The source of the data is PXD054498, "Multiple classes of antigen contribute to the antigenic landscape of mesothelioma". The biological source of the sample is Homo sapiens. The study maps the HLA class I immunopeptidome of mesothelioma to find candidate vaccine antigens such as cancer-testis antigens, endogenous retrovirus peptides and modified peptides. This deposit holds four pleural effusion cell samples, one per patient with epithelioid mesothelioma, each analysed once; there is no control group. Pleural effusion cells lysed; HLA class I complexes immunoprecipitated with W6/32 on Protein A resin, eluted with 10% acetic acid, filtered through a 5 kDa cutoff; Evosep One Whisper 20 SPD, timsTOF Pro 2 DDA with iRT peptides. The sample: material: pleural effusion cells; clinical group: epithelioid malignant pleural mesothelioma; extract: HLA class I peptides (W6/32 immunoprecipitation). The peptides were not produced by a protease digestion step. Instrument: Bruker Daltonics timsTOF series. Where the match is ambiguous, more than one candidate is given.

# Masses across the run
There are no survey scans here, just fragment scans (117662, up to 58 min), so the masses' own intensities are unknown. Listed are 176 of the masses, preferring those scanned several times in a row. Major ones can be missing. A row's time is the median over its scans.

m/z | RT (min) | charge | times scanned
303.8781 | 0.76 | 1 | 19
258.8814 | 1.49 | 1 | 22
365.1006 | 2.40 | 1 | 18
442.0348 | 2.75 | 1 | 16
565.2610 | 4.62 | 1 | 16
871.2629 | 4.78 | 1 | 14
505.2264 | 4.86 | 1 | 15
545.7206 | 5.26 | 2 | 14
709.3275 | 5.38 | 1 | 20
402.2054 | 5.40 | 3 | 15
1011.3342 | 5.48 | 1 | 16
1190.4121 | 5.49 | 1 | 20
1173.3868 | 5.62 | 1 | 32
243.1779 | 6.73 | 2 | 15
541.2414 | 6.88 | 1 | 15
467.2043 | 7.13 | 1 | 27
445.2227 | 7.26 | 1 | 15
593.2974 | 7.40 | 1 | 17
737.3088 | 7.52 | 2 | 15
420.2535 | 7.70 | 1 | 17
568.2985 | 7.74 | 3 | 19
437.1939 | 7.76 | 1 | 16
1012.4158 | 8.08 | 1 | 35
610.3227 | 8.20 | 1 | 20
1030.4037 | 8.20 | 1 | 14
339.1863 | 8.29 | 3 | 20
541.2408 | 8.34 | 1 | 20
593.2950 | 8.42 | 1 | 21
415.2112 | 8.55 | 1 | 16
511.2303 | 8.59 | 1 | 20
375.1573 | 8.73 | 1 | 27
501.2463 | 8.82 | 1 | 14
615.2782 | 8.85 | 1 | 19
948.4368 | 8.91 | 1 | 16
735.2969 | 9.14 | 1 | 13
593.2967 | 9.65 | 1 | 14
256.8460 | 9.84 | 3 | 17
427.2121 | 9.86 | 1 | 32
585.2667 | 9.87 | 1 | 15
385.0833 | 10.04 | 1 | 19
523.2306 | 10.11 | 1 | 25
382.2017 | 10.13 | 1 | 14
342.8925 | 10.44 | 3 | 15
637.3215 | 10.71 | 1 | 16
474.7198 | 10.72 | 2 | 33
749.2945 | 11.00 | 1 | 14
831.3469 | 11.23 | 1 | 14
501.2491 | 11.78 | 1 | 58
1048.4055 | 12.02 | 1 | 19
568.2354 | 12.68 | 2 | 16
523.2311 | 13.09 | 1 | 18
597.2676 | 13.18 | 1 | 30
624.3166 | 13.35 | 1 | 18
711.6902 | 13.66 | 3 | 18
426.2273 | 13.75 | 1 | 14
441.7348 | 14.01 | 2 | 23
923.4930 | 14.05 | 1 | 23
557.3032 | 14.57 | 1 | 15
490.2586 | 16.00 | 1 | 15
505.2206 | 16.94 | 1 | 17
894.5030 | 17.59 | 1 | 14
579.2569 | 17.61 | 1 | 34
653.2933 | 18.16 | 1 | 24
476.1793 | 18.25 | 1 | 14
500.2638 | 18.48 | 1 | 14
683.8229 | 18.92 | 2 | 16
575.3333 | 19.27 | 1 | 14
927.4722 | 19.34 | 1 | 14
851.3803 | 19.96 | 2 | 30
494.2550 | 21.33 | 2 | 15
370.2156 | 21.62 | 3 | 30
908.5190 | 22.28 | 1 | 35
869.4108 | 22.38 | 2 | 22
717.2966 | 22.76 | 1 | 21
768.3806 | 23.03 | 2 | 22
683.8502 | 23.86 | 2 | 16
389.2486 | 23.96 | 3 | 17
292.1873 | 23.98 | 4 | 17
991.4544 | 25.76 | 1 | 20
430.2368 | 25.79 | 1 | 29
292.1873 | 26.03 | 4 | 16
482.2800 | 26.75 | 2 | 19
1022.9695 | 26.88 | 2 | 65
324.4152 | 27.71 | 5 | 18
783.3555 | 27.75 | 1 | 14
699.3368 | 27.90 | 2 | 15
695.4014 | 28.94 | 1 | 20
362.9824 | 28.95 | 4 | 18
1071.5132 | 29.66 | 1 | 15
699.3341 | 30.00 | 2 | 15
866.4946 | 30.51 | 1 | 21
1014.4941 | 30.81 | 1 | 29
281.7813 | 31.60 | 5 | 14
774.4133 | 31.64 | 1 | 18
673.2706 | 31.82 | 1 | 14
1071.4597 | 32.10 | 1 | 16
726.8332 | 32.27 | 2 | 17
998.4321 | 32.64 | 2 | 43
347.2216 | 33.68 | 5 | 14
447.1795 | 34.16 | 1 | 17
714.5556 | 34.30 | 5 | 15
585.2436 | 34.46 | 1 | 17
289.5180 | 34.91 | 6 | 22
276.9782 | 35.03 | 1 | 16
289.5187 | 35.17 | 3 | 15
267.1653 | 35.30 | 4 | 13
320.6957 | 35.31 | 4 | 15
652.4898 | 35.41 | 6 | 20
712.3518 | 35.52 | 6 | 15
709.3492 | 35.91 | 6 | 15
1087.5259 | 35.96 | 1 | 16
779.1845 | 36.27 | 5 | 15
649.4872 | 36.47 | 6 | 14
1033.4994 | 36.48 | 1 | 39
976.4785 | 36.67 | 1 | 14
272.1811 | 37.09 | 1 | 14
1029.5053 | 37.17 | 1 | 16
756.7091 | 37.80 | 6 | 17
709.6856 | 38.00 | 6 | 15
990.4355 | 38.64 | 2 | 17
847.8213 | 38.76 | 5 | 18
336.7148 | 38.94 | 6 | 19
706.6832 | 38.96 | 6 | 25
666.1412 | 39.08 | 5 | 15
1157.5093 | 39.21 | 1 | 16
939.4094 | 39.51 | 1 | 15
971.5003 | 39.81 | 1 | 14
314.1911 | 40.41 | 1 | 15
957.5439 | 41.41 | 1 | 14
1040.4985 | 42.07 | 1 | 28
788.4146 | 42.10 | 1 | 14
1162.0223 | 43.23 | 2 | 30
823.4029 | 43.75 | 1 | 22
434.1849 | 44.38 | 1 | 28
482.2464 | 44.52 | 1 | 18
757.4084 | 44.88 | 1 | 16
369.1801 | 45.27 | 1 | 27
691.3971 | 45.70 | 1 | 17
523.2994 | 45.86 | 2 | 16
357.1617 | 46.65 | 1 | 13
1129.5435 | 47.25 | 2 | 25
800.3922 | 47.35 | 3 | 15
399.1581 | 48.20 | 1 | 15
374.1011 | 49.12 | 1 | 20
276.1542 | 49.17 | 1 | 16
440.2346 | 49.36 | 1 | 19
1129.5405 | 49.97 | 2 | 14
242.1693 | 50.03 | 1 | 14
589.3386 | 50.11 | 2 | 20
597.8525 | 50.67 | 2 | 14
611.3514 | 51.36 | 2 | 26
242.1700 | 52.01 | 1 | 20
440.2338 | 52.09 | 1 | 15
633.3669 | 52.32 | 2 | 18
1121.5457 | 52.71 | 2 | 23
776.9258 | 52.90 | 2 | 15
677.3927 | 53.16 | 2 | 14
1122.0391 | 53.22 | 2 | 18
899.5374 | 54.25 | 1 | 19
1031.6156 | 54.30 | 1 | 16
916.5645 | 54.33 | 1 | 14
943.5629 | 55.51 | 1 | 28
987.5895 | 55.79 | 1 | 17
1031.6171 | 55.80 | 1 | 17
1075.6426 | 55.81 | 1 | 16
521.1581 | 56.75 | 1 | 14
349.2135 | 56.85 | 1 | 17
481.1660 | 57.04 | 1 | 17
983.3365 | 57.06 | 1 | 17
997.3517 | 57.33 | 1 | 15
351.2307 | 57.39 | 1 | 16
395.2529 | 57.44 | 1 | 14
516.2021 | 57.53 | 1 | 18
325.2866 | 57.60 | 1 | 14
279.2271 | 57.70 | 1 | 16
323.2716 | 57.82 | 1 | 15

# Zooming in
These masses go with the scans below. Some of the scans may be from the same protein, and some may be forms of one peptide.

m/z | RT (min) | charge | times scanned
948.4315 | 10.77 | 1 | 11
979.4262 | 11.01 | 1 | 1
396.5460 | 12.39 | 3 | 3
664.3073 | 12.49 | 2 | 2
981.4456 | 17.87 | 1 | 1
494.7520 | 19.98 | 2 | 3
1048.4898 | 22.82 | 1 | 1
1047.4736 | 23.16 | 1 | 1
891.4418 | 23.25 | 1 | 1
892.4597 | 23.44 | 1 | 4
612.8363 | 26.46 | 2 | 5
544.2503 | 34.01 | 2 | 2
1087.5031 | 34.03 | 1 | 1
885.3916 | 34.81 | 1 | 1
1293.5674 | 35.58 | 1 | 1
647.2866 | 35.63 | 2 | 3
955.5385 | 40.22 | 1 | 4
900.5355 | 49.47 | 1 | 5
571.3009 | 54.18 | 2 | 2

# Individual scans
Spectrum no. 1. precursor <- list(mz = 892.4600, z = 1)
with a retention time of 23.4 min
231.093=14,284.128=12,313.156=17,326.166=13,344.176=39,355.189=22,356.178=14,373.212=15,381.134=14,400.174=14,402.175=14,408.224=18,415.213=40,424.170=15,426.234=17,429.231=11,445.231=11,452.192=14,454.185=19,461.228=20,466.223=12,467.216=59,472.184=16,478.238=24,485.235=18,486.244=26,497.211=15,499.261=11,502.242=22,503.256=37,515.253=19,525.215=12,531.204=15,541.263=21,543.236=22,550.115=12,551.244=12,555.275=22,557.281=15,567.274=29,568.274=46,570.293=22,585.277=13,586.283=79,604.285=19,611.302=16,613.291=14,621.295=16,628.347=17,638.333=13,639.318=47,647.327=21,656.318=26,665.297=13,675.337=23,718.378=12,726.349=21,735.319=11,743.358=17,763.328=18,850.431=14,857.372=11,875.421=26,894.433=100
Proposed sequence: TELASTASL
Est. probability: 99%
Peaks accounted for: y5 at 478.238 | b2 at 231.093 | b3 at 344.176 | b4 at 415.213 | b5 at 502.242 | b6-H2O at 585.277 | b7-H2O at 656.318 | p-NH3 at 875.421

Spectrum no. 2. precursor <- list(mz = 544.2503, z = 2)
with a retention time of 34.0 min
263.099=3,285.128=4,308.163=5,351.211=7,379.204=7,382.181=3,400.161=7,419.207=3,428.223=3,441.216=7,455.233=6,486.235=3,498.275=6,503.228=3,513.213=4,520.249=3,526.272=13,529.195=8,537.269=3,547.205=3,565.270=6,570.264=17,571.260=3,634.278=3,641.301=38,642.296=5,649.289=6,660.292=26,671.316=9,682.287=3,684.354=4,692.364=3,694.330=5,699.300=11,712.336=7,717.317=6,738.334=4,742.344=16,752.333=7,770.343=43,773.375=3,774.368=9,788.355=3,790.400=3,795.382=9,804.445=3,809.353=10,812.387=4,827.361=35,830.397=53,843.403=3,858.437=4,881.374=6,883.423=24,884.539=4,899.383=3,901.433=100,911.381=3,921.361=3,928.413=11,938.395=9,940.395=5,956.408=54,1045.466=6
Proposed sequence: GEAGLHFDEL
Est. probability: 99%
Peaks accounted for: y5 at 660.292 | y6 at 773.375 | y7 at 830.397 | y8 at 901.433 | b6 at 565.270 | b7 at 712.336 | b8 at 827.361 | b9 at 956.408 | y7-H2O at 812.387 | y8-H2O at 883.423 | b7-H2O at 694.330 | b8-H2O at 809.353 | b9-H2O at 938.395 | a6 at 537.269 | a9 at 928.413 | internal FD at 263.099 | internal HF at 285.128 | internal AGLH at 379.204 | internal HFD at 400.161 | internal GLHF at 455.233 | internal HFDE at 529.195

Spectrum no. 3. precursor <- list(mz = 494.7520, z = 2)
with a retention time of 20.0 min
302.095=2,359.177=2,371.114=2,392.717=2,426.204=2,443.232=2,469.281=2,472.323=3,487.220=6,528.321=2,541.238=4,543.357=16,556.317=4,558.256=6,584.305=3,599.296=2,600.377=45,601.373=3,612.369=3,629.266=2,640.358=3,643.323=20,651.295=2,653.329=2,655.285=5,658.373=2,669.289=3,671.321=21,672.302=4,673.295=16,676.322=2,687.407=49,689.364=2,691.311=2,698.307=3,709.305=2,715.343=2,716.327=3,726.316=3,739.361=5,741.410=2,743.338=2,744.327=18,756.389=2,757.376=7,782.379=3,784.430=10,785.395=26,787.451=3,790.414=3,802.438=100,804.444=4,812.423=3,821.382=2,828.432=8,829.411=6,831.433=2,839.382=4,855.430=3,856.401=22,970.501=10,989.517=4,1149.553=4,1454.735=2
Proposed sequence: GEDSGARALL
Est. probability: 99%
Peaks accounted for: y4 at 472.323 | y5 at 543.357 | y6 at 600.377 | y7 at 687.407 | y8 at 802.438 | b3 at 302.095 | b7 at 673.295 | b8 at 744.327 | y8-H2O at 784.430 | y8-NH3 at 785.395 | y8-H2O++ at 392.717 | b4-H2O at 371.114 | b7-H2O at 655.285 | b8-H2O at 726.316 | b9-H2O at 839.382 | a8 at 716.327 | y6 M+1 at 601.373

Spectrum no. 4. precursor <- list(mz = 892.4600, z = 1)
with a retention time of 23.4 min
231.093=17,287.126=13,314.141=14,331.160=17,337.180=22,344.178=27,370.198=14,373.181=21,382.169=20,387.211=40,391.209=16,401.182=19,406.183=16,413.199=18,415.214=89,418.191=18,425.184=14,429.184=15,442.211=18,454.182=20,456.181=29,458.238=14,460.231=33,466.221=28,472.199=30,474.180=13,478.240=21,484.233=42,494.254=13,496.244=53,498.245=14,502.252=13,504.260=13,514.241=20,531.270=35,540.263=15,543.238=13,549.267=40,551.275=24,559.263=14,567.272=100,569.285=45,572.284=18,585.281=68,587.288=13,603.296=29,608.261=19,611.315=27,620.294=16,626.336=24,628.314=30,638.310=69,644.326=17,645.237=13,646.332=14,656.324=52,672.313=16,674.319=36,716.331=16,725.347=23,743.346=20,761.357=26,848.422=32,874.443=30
Same precursor as scan 1 and at about the same time. The peaks in common include that scan's b2, b3, b4, b5 and y5.
Proposed sequence: TELASTASL
Est. probability: 99%
Peaks accounted for: y4 at 391.209 | y5 at 478.240 | y6 at 549.267 | b2 at 231.093 | b3 at 344.178 | b4 at 415.214 | b5 at 502.252 | b6 at 603.296 | b7 at 674.319 | b8 at 761.357 | y5-H2O at 460.231 | y6-H2O at 531.270 | y7-H2O at 644.326 | b5-H2O at 484.233 | b6-H2O at 585.281 | b7-H2O at 656.324 | b8-H2O at 743.346 | a4 at 387.211 | a7 at 646.332 | p-H2O at 874.443 | internal ASTA at 331.160

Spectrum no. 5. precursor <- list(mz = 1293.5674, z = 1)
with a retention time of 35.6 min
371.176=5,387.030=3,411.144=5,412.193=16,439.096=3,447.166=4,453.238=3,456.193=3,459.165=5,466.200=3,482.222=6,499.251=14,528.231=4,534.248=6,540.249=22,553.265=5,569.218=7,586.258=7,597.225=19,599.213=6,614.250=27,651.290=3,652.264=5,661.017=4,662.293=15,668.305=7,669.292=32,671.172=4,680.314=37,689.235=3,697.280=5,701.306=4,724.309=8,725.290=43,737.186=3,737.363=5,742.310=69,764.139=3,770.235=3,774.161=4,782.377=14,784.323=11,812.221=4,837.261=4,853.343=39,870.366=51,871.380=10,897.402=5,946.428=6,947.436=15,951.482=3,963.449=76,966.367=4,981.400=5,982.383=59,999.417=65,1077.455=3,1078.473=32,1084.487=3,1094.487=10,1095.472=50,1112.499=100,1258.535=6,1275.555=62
Proposed sequence: QSDPWQQELY
Est. probability: 99%
Peaks accounted for: y5 at 680.314 | y7 at 963.449 | y8 at 1078.473 | b5 at 614.250 | b6 at 742.310 | b7 at 870.366 | b8 at 999.417 | b9 at 1112.499 | y4-H2O at 534.248 | y7-NH3 at 946.428 | b5-NH3 at 597.225 | b6-NH3 at 725.290 | b7-NH3 at 853.343 | b8-H2O at 981.400 | b8-NH3 at 982.383 | b9-H2O at 1094.487 | b9-NH3 at 1095.472 | a5 at 586.258 | a9 at 1084.487 | p-H2O at 1275.555 | internal PWQ at 412.193 | internal QQEL at 499.251 | internal PWQQ at 540.249 | internal PWQQE at 669.292 | internal PWQQEL at 782.377 | b7 M+1 at 871.380

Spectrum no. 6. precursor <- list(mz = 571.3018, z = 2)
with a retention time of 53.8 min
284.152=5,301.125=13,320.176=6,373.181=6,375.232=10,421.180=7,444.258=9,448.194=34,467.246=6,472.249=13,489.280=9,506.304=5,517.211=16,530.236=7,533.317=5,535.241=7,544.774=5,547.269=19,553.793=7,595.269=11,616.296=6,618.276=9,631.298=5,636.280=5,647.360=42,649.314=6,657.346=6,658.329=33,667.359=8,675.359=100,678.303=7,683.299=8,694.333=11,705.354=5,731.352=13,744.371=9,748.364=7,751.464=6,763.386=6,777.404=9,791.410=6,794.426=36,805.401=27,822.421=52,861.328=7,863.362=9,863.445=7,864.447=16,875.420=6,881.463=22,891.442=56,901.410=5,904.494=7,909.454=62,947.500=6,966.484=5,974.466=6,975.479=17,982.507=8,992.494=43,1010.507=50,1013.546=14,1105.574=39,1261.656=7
Proposed sequence: KVFNWFSTL
Est. probability: 99%
Peaks accounted for: y3 at 320.176 | y4 at 467.246 | b3 at 375.232 | b4 at 489.280 | b5 at 675.359 | b6 at 822.421 | b7 at 909.454 | b8 at 1010.507 | b4-NH3 at 472.249 | b5-H2O at 657.346 | b5-NH3 at 658.329 | b6-NH3 at 805.401 | b7-H2O at 891.442 | b8-H2O at 992.494 | a5 at 647.360 | a6 at 794.426 | a7 at 881.463 | a8 at 982.507 | internal NW at 301.125 | internal WFS at 421.180 | internal FNW at 448.194 | internal VFNW at 547.269 | internal FNWF at 595.269

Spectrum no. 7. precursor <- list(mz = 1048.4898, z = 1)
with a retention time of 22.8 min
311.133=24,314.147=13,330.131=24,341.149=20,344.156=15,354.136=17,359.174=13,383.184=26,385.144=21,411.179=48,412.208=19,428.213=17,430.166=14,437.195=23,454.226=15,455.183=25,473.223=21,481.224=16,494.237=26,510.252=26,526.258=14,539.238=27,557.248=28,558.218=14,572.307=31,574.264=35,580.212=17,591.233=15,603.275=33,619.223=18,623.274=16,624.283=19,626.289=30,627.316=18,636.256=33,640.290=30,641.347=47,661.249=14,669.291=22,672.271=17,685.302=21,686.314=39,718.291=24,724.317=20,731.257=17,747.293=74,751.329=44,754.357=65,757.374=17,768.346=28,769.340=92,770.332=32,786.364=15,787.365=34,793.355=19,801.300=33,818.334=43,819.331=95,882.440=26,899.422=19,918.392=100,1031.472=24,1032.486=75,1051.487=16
Proposed sequence: QEAVEQTIM
Est. probability: 90%
Peaks accounted for: b4 at 428.213 | b5 at 557.248 | b6 at 685.302 | b7 at 786.364 | b8 at 899.422 | y5-H2O at 603.275 | b4-NH3 at 411.179 | b5-H2O at 539.238 | b7-H2O at 768.346 | b7-NH3 at 769.340 | b8-NH3 at 882.440 | p-NH3 at 1031.472 | b7-NH3 M+1 at 770.332

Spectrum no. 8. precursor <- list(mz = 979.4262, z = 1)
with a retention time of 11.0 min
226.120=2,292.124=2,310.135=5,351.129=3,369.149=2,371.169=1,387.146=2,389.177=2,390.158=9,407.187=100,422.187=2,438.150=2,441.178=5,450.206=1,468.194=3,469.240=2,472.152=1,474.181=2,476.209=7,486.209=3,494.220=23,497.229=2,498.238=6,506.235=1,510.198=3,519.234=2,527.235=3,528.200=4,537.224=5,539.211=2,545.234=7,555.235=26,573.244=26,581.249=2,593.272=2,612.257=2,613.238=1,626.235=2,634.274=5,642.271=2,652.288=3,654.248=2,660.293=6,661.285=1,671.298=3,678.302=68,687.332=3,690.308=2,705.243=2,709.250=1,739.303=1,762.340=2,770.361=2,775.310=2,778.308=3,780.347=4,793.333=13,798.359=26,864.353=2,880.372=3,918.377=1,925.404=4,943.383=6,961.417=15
Proposed sequence: VSDPSSPQY
Est. probability: 99%
Peaks accounted for: y2 at 310.135 | y3 at 407.187 | y4 at 494.220 | y5 at 581.249 | y6 at 678.302 | y7 at 793.333 | y8 at 880.372 | b5 at 486.209 | b6 at 573.244 | b8 at 798.359 | y2-H2O at 292.124 | y3-H2O at 389.177 | y4-H2O at 476.209 | y6-H2O at 660.293 | y6-NH3 at 661.285 | y7-H2O at 775.310 | b5-H2O at 468.194 | b6-H2O at 555.235 | b7-H2O at 652.288 | b8-H2O at 780.347 | a8 at 770.361 | p-H2O at 961.417 | internal PQ at 226.120 | internal SDPS at 387.146 | internal PSSPQ at 497.229

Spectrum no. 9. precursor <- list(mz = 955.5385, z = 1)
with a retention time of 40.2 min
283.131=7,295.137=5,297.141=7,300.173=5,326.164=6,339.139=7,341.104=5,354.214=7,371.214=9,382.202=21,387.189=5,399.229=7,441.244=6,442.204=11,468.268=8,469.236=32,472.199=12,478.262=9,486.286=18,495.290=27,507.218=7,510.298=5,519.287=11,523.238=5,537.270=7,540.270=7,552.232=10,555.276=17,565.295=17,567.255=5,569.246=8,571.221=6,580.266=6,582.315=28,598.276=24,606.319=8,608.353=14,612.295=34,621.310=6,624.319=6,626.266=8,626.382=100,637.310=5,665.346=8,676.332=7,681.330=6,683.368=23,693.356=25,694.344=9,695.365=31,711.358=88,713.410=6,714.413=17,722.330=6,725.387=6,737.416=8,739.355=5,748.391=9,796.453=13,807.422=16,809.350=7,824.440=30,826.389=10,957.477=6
Proposed sequence: LESPQGVLL
Est. probability: 99%
Peaks accounted for: y6 at 626.382 | y7 at 713.410 | b5 at 555.276 | b6 at 612.295 | b7 at 711.358 | b8 at 824.440 | b5-H2O at 537.270 | b7-H2O at 693.356 | b7-NH3 at 694.344 | b8-NH3 at 807.422 | a7 at 683.368 | a8 at 796.453 | internal PQGV at 382.202 | internal PQGVL at 495.290

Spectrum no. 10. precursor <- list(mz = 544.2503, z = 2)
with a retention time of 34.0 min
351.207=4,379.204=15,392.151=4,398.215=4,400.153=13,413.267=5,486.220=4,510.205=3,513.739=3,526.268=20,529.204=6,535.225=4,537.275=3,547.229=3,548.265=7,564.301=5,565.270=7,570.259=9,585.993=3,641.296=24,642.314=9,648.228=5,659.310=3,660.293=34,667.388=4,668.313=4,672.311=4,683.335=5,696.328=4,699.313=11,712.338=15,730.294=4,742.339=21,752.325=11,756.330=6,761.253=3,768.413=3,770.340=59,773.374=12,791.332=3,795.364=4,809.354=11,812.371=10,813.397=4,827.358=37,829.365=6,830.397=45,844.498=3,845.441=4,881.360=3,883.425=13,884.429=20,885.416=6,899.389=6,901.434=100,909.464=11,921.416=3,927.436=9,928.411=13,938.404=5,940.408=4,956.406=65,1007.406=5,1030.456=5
The same precursor as scan 2 and at about the same time. Shared peaks include scan 2's b6, b7, b8, b9, y5, y6, y7 and y8.
Proposed sequence: GEAGLHFDEL
Est. probability: 99%
Peaks accounted for: y5 at 660.293 | y6 at 773.374 | y7 at 830.397 | y8 at 901.434 | y9 at 1030.456 | b6 at 565.270 | b7 at 712.338 | b8 at 827.358 | b9 at 956.406 | y7-H2O at 812.371 | y8-H2O at 883.425 | b8-H2O at 809.354 | b9-H2O at 938.404 | a6 at 537.275 | a9 at 928.411 | internal AGLH at 379.204 | internal LHF at 398.215 | internal HFD at 400.153 | internal HFDE at 529.204

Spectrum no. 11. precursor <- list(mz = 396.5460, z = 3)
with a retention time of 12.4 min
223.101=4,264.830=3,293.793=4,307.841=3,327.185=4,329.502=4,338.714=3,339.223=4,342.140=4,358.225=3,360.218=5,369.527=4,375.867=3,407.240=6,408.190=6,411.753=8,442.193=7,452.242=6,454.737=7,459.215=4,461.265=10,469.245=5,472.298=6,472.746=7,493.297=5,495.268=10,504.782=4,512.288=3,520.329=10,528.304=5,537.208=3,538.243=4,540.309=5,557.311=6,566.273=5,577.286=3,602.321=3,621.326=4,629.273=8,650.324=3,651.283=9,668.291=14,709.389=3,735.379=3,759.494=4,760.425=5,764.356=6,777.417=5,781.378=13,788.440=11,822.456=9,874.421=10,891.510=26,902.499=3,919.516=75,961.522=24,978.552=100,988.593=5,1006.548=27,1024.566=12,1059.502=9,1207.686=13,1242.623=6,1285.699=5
Proposed sequence: RIHIRENSY
Est. probability: 98%
Peaks accounted for: y5 at 668.291 | y6 at 781.378 | b3 at 407.240 | b4 at 520.329 | b5++ at 338.714 | b7 at 919.516 | b8 at 1006.548 | y5-NH3 at 651.283 | y6-NH3 at 764.356 | b6-NH3 at 788.440 | b7-NH3 at 902.499 | b8-NH3++ at 495.268 | a7 at 891.510 | a8 at 978.552

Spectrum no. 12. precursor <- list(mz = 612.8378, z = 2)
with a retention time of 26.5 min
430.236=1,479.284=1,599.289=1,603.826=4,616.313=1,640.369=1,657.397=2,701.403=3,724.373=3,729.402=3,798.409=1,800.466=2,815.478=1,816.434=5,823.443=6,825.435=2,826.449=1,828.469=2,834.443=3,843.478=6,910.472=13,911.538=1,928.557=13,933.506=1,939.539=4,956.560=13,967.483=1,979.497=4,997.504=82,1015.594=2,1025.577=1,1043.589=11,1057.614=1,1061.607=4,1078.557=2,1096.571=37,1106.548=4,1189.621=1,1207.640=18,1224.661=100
Proposed sequence: KVSSVRWISY
Est. probability: 99%
Peaks accounted for: y5 at 724.373 | y6 at 823.443 | y7 at 910.472 | y8 at 997.504 | y9 at 1096.571 | b6 at 657.397 | b7 at 843.478 | b8 at 956.560 | b9 at 1043.589 | y8-H2O at 979.497 | y9-H2O at 1078.557 | b6-NH3 at 640.369 | b7-NH3 at 826.449 | b8-NH3 at 939.539 | b9-H2O at 1025.577 | a7 at 815.478 | a8 at 928.557 | a9 at 1015.594 | p-H2O++ at 603.826 | p at 1224.661 | internal SSVR at 430.236

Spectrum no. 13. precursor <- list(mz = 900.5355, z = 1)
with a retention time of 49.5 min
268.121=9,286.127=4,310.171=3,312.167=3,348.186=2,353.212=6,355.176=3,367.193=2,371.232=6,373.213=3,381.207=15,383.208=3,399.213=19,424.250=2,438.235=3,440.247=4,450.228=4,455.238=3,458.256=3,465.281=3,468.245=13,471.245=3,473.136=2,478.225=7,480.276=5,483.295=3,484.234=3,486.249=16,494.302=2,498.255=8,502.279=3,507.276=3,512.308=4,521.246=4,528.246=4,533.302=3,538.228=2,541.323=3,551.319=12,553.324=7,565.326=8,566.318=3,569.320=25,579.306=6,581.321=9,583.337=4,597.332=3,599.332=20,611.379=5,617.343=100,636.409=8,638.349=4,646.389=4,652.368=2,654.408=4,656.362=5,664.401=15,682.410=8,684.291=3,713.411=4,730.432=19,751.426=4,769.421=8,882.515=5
Proposed sequence: GIDLLSGII
Est. probability: 55%
Alternative assignments: AVLDLGSLL - 35%
More than one sequence is compatible with the scan.
Peaks accounted for, taking the likeliest candidate: y7 at 730.432 | b3 at 286.127 | b4 at 399.213 | b5 at 512.308 | b6 at 599.332 | b7 at 656.362 | b8 at 769.421 | y4-H2O at 371.232 | b4-H2O at 381.207 | b5-H2O at 494.302 | b6-H2O at 581.321 | b7-H2O at 638.349 | b8-H2O at 751.426 | p-H2O at 882.515

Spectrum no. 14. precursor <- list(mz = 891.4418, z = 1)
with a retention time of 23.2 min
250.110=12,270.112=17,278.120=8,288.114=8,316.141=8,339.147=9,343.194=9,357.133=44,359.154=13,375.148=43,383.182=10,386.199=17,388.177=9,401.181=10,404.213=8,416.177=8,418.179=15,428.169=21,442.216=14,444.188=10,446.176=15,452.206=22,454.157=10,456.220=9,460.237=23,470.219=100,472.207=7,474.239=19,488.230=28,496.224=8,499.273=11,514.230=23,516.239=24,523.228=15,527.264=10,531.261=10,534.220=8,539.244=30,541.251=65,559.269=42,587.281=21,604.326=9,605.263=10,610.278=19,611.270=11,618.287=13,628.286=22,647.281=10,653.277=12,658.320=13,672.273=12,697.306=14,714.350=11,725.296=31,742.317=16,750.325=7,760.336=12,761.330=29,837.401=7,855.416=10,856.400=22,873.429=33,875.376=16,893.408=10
Proposed sequence: SEASIASNL
Est. probability: 99%
Peaks accounted for: y4 at 404.213 | y6 at 604.326 | b3 at 288.114 | b4 at 375.148 | b5 at 488.230 | b6 at 559.269 | b8 at 760.336 | y4-H2O at 386.199 | b4-H2O at 357.133 | b5-H2O at 470.219 | b6-H2O at 541.251 | b7-H2O at 628.286 | a5 at 460.237 | p-H2O at 873.429 | internal ASIA at 343.194

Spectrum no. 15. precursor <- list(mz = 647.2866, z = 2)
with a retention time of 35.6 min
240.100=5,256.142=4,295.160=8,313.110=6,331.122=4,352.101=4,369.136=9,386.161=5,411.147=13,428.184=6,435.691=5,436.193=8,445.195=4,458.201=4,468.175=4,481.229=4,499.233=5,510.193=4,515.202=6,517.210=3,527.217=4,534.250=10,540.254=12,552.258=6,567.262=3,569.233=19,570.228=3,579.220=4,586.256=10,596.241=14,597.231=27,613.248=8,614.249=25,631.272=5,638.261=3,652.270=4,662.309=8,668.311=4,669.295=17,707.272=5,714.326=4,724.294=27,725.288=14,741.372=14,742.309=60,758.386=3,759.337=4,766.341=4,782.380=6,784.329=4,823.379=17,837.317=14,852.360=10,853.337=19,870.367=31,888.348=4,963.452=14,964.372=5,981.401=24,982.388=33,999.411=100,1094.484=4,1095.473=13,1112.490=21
Same neutral mass as scan 5, at another charge and at about the same time. Shared peaks include scan 5's b5, b6, b7, b8, b9 and y7.
Proposed sequence: QSDPWQQELY
Est. probability: 99%
Peaks accounted for: y2 at 295.160 | y4 at 552.258 | y7 at 963.452 | b3 at 331.122 | b5 at 614.249 | b6 at 742.309 | b7 at 870.367 | b8 at 999.411 | b9 at 1112.490 | y4-H2O at 534.250 | y5-H2O at 662.309 | b3-H2O at 313.110 | b4-NH3 at 411.147 | b5-H2O at 596.241 | b5-NH3 at 597.231 | b6-H2O at 724.294 | b6-NH3 at 725.288 | b7-H2O at 852.360 | b7-NH3 at 853.337 | b8-H2O at 981.401 | b8-NH3 at 982.388 | b9-H2O at 1094.484 | b9-NH3 at 1095.473 | a5 at 586.256 | internal QQE at 386.161 | internal DPWQ at 527.217 | internal PWQQ at 540.254 | internal PWQQE at 669.295 | internal PWQQEL at 782.380

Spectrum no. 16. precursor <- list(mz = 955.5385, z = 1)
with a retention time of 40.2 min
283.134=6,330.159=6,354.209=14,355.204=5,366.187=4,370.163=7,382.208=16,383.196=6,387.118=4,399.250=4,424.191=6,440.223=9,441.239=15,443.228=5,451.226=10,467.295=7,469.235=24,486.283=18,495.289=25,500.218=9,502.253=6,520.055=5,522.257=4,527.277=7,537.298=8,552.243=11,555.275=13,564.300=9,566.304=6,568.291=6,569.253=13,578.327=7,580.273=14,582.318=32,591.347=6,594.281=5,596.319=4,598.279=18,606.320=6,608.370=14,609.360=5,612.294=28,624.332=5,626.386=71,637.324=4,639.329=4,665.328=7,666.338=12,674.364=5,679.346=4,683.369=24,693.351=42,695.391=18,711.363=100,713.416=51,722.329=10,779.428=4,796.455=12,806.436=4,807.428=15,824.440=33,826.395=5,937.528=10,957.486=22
The same precursor as scan 9 and at about the same time. Shared peaks include that scan's b5, b6, b7, b8, y6 and y7.
Proposed sequence: LESPQGVLL
Est. probability: 99%
Peaks accounted for: y6 at 626.386 | y7 at 713.416 | b3 at 330.159 | b5 at 555.275 | b6 at 612.294 | b7 at 711.363 | b8 at 824.440 | y6-NH3 at 609.360 | b6-H2O at 594.281 | b7-H2O at 693.351 | b8-H2O at 806.436 | b8-NH3 at 807.428 | a5 at 527.277 | a7 at 683.369 | a8 at 796.455 | p-H2O at 937.528 | internal PQG at 283.134 | internal PQGV at 382.208 | internal PQGVL at 495.289

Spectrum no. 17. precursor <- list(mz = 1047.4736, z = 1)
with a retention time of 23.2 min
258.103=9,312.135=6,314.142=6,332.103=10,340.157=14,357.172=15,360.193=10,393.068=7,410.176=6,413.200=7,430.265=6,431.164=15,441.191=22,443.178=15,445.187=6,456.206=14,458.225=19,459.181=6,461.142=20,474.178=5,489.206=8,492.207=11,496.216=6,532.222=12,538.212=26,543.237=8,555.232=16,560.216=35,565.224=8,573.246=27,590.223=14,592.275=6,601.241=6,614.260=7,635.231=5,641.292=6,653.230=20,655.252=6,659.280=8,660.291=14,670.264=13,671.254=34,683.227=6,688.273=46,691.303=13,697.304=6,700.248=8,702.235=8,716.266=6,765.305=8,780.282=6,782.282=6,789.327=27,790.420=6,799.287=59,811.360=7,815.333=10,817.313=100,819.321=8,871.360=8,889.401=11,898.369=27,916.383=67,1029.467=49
Proposed sequence: QEVTDDEVL
Est. probability: 99%
Peaks accounted for: y6 at 691.303 | b2 at 258.103 | b3 at 357.172 | b4 at 458.225 | b5 at 573.246 | b6 at 688.273 | b7 at 817.313 | b8 at 916.383 | b4-NH3 at 441.191 | b5-H2O at 555.232 | b6-H2O at 670.264 | b6-NH3 at 671.254 | b7-H2O at 799.287 | b8-H2O at 898.369 | a7 at 789.327 | p-H2O at 1029.467 | internal TDD at 332.103 | internal EVTD at 445.187 | internal TDDE at 461.142

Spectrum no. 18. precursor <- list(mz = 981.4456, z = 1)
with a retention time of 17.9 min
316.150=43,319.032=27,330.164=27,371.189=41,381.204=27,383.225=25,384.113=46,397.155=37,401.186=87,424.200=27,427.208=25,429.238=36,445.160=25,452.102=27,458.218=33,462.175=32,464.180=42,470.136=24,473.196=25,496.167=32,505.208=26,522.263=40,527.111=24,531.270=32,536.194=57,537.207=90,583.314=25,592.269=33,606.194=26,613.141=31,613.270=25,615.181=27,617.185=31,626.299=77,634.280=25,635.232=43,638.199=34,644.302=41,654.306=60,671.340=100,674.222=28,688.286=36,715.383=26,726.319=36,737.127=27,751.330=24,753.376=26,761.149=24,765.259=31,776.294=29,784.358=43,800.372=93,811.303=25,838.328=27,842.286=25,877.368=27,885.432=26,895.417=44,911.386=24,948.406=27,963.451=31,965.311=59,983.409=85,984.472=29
Proposed sequence: VTDLAGNEY
Est. probability: 99%
Peaks accounted for: b3 at 316.150 | b4 at 429.238 | b7 at 671.340 | b8 at 800.372 | y4-H2O at 464.180 | y5-NH3 at 536.194 | b7-NH3 at 654.306 | p-H2O at 963.451

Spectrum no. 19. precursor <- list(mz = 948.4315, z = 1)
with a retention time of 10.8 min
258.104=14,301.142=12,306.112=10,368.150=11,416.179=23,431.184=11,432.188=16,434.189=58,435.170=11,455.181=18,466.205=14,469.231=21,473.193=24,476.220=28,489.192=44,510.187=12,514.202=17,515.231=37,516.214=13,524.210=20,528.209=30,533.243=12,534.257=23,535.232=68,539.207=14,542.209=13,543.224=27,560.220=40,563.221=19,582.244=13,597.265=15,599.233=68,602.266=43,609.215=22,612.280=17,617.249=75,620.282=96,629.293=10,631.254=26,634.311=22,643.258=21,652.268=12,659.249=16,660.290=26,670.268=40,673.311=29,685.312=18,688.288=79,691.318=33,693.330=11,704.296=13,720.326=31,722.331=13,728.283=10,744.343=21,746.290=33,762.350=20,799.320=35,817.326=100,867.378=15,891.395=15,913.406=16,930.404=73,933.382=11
Proposed sequence: GEAASGSGAEL
Est. probability: 90%
Peaks accounted for: y5 at 476.220 | y6 at 533.243 | y7 at 620.282 | y8 at 691.318 | y9 at 762.350 | y10 at 891.395 | b3 at 258.104 | b5 at 416.179 | b6 at 473.193 | b7 at 560.220 | b8 at 617.249 | b9 at 688.288 | b10 at 817.326 | y6-H2O at 515.231 | y7-H2O at 602.266 | y8-H2O at 673.311 | y9-H2O at 744.343 | b6-H2O at 455.181 | b7-H2O at 542.209 | b8-H2O at 599.233 | b9-H2O at 670.268 | b10-H2O at 799.320 | a9 at 660.290 | p-H2O at 930.404

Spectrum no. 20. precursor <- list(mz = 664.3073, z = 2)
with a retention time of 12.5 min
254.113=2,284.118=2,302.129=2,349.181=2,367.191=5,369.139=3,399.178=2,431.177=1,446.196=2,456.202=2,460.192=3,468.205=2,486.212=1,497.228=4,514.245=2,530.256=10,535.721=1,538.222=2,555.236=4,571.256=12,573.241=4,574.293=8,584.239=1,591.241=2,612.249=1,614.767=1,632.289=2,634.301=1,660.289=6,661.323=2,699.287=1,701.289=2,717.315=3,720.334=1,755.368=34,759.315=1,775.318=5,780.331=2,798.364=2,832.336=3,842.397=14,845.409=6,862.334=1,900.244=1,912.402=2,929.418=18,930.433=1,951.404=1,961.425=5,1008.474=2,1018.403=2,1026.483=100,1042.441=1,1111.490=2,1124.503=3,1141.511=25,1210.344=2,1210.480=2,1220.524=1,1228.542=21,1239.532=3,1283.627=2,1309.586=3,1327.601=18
Relative to scan 8, this peptide measures about 348.18 Da heavier. Recurring here: that scan's b5, b6 and b8. Moved by the same mass: scan 8's y3 to 755.368 (y6 here), y4 to 842.397 (y7 here), y5 to 929.418 (y8 here), y6 to 1026.483 (y9 here), y7 to 1141.511 (y10 here).
Proposed sequence: VSDPSSPQYGKY
Est. probability: 99%
Peaks accounted for: y3 at 367.191 | y4 at 530.256 | y6 at 755.368 | y7 at 842.397 | y8 at 929.418 | y9 at 1026.483 | y10 at 1141.511 | y10++ at 571.256 | y11 at 1228.542 | y11++ at 614.767 | b3 at 302.129 | b4 at 399.178 | b5 at 486.212 | b6 at 573.241 | b8 at 798.364 | b9 at 961.425 | b10 at 1018.403 | y3-H2O at 349.181 | y8-NH3 at 912.402 | y8-H2O++ at 456.202 | y9-H2O at 1008.474 | y10-NH3 at 1124.503 | y11-H2O at 1210.480 | b3-H2O at 284.118 | b5-H2O at 468.205 | b6-H2O at 555.236 | b8-H2O at 780.331 | p at 1327.601 | internal PQYG at 446.196 | internal PSSPQ at 497.228 | internal PQYGK at 574.293 | internal PSSPQY at 660.289 | y8 M+1 at 930.433

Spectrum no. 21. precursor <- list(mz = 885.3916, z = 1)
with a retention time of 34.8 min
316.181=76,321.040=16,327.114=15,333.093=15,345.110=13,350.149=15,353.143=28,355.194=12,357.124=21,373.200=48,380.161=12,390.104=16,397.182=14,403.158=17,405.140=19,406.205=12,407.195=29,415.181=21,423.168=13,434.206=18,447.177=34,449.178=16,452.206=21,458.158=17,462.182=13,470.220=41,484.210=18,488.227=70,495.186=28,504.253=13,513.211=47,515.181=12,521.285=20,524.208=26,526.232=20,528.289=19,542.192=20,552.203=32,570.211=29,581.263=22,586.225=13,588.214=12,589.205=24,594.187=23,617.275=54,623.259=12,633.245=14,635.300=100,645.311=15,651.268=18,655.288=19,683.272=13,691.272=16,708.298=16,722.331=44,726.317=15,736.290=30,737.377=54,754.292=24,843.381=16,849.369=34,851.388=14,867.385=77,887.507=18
Proposed sequence: YSFDGPSL
Est. probability: 99%
Peaks accounted for: y3 at 316.181 | y4 at 373.200 | y5 at 488.227 | y6 at 635.300 | y7 at 722.331 | b5 at 570.211 | b7 at 754.292 | y4-H2O at 355.194 | y5-H2O at 470.220 | y6-H2O at 617.275 | b4-H2O at 495.186 | b5-H2O at 552.203 | b7-H2O at 736.290 | p-H2O at 867.385

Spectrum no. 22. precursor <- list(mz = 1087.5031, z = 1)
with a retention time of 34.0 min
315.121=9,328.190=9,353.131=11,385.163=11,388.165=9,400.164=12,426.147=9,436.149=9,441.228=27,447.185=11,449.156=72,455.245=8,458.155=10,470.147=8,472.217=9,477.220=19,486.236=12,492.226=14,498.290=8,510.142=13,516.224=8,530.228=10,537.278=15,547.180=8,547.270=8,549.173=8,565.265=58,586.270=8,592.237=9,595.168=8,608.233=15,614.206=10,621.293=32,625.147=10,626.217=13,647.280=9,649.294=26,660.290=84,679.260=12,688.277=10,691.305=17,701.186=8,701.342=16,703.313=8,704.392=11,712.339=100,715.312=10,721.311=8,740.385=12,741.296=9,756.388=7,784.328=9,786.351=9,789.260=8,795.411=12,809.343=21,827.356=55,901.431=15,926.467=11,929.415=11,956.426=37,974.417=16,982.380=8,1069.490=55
The same neutral mass as scan 2, in a different charge state and at about the same time. Shared peaks include that scan's b6, b7, b8, y5 and y8.
Proposed sequence: GEAGLHFDEL
Est. probability: 99%
Peaks accounted for: y5 at 660.290 | y8 at 901.431 | b4 at 315.121 | b6 at 565.265 | b7 at 712.339 | b8 at 827.356 | b8-H2O at 809.343 | a6 at 537.278 | p-H2O at 1069.490

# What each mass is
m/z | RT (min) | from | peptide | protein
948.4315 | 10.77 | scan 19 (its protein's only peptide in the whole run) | GEAASGSGAEL | FAM8A1 (rests on one peptide)
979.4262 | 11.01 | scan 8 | VSDPSSPQY | TPP1
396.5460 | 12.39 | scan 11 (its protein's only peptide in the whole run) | RIHIRENSY | ZNF430 (or a close relative) (rests on one peptide)
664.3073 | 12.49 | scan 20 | VSDPSSPQYGKY | TPP1
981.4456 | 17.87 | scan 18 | VTDLAGNEY | IGF2R
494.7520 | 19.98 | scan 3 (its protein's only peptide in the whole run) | GEDSGARALL | FOXK1 (rests on one peptide)
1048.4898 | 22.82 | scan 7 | QEAVEQTIM | PPP4R1
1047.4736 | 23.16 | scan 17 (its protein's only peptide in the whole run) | QEVTDDEVL | USP30 (rests on one peptide)
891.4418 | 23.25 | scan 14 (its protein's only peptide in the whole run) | SEASIASNL | SMG5 (rests on one peptide)
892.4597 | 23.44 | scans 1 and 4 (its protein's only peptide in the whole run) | TELASTASL | JUND (rests on one peptide)
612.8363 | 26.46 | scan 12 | KVSSVRWISY | PPP4R1
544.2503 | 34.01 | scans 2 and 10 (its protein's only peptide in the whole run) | GEAGLHFDEL | IFT20 (rests on one peptide)
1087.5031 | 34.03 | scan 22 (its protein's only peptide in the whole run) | GEAGLHFDEL | IFT20 (rests on one peptide)
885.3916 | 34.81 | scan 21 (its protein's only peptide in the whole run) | YSFDGPSL | ZSWIM4 (rests on one peptide)
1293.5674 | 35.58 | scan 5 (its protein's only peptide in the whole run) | QSDPWQQELY | ACADVL (rests on one peptide)
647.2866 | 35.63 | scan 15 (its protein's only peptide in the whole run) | QSDPWQQELY | ACADVL (rests on one peptide)
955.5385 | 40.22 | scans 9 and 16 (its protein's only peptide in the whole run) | LESPQGVLL | TMED1 (rests on one peptide)
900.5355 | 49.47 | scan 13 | GIDLLSGII (uncertain) | -
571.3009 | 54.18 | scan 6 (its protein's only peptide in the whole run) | KVFNWFSTL | ZNF430 (rests on one peptide)

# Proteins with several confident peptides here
- Scans 6 and 11: 2 peptides of Zinc finger protein 430 (ZNF430, Q9H8G1). These scans cover residues 225-233 and 240-248 of its 570 residues. 1 of the peptides could also come from a close relative.
- Scans 7 and 12: 2 peptides of Serine/threonine-protein phosphatase 4 regulatory subunit 1 (PPP4R1, Q8TF05). These scans cover residues 793-802 and 907-915 of its 950 residues.
- Scans 8 and 20: 2 peptides of Tripeptidyl-peptidase 1 (TPP1, O14773). These scans cover residues 68-79 of its 563 residues.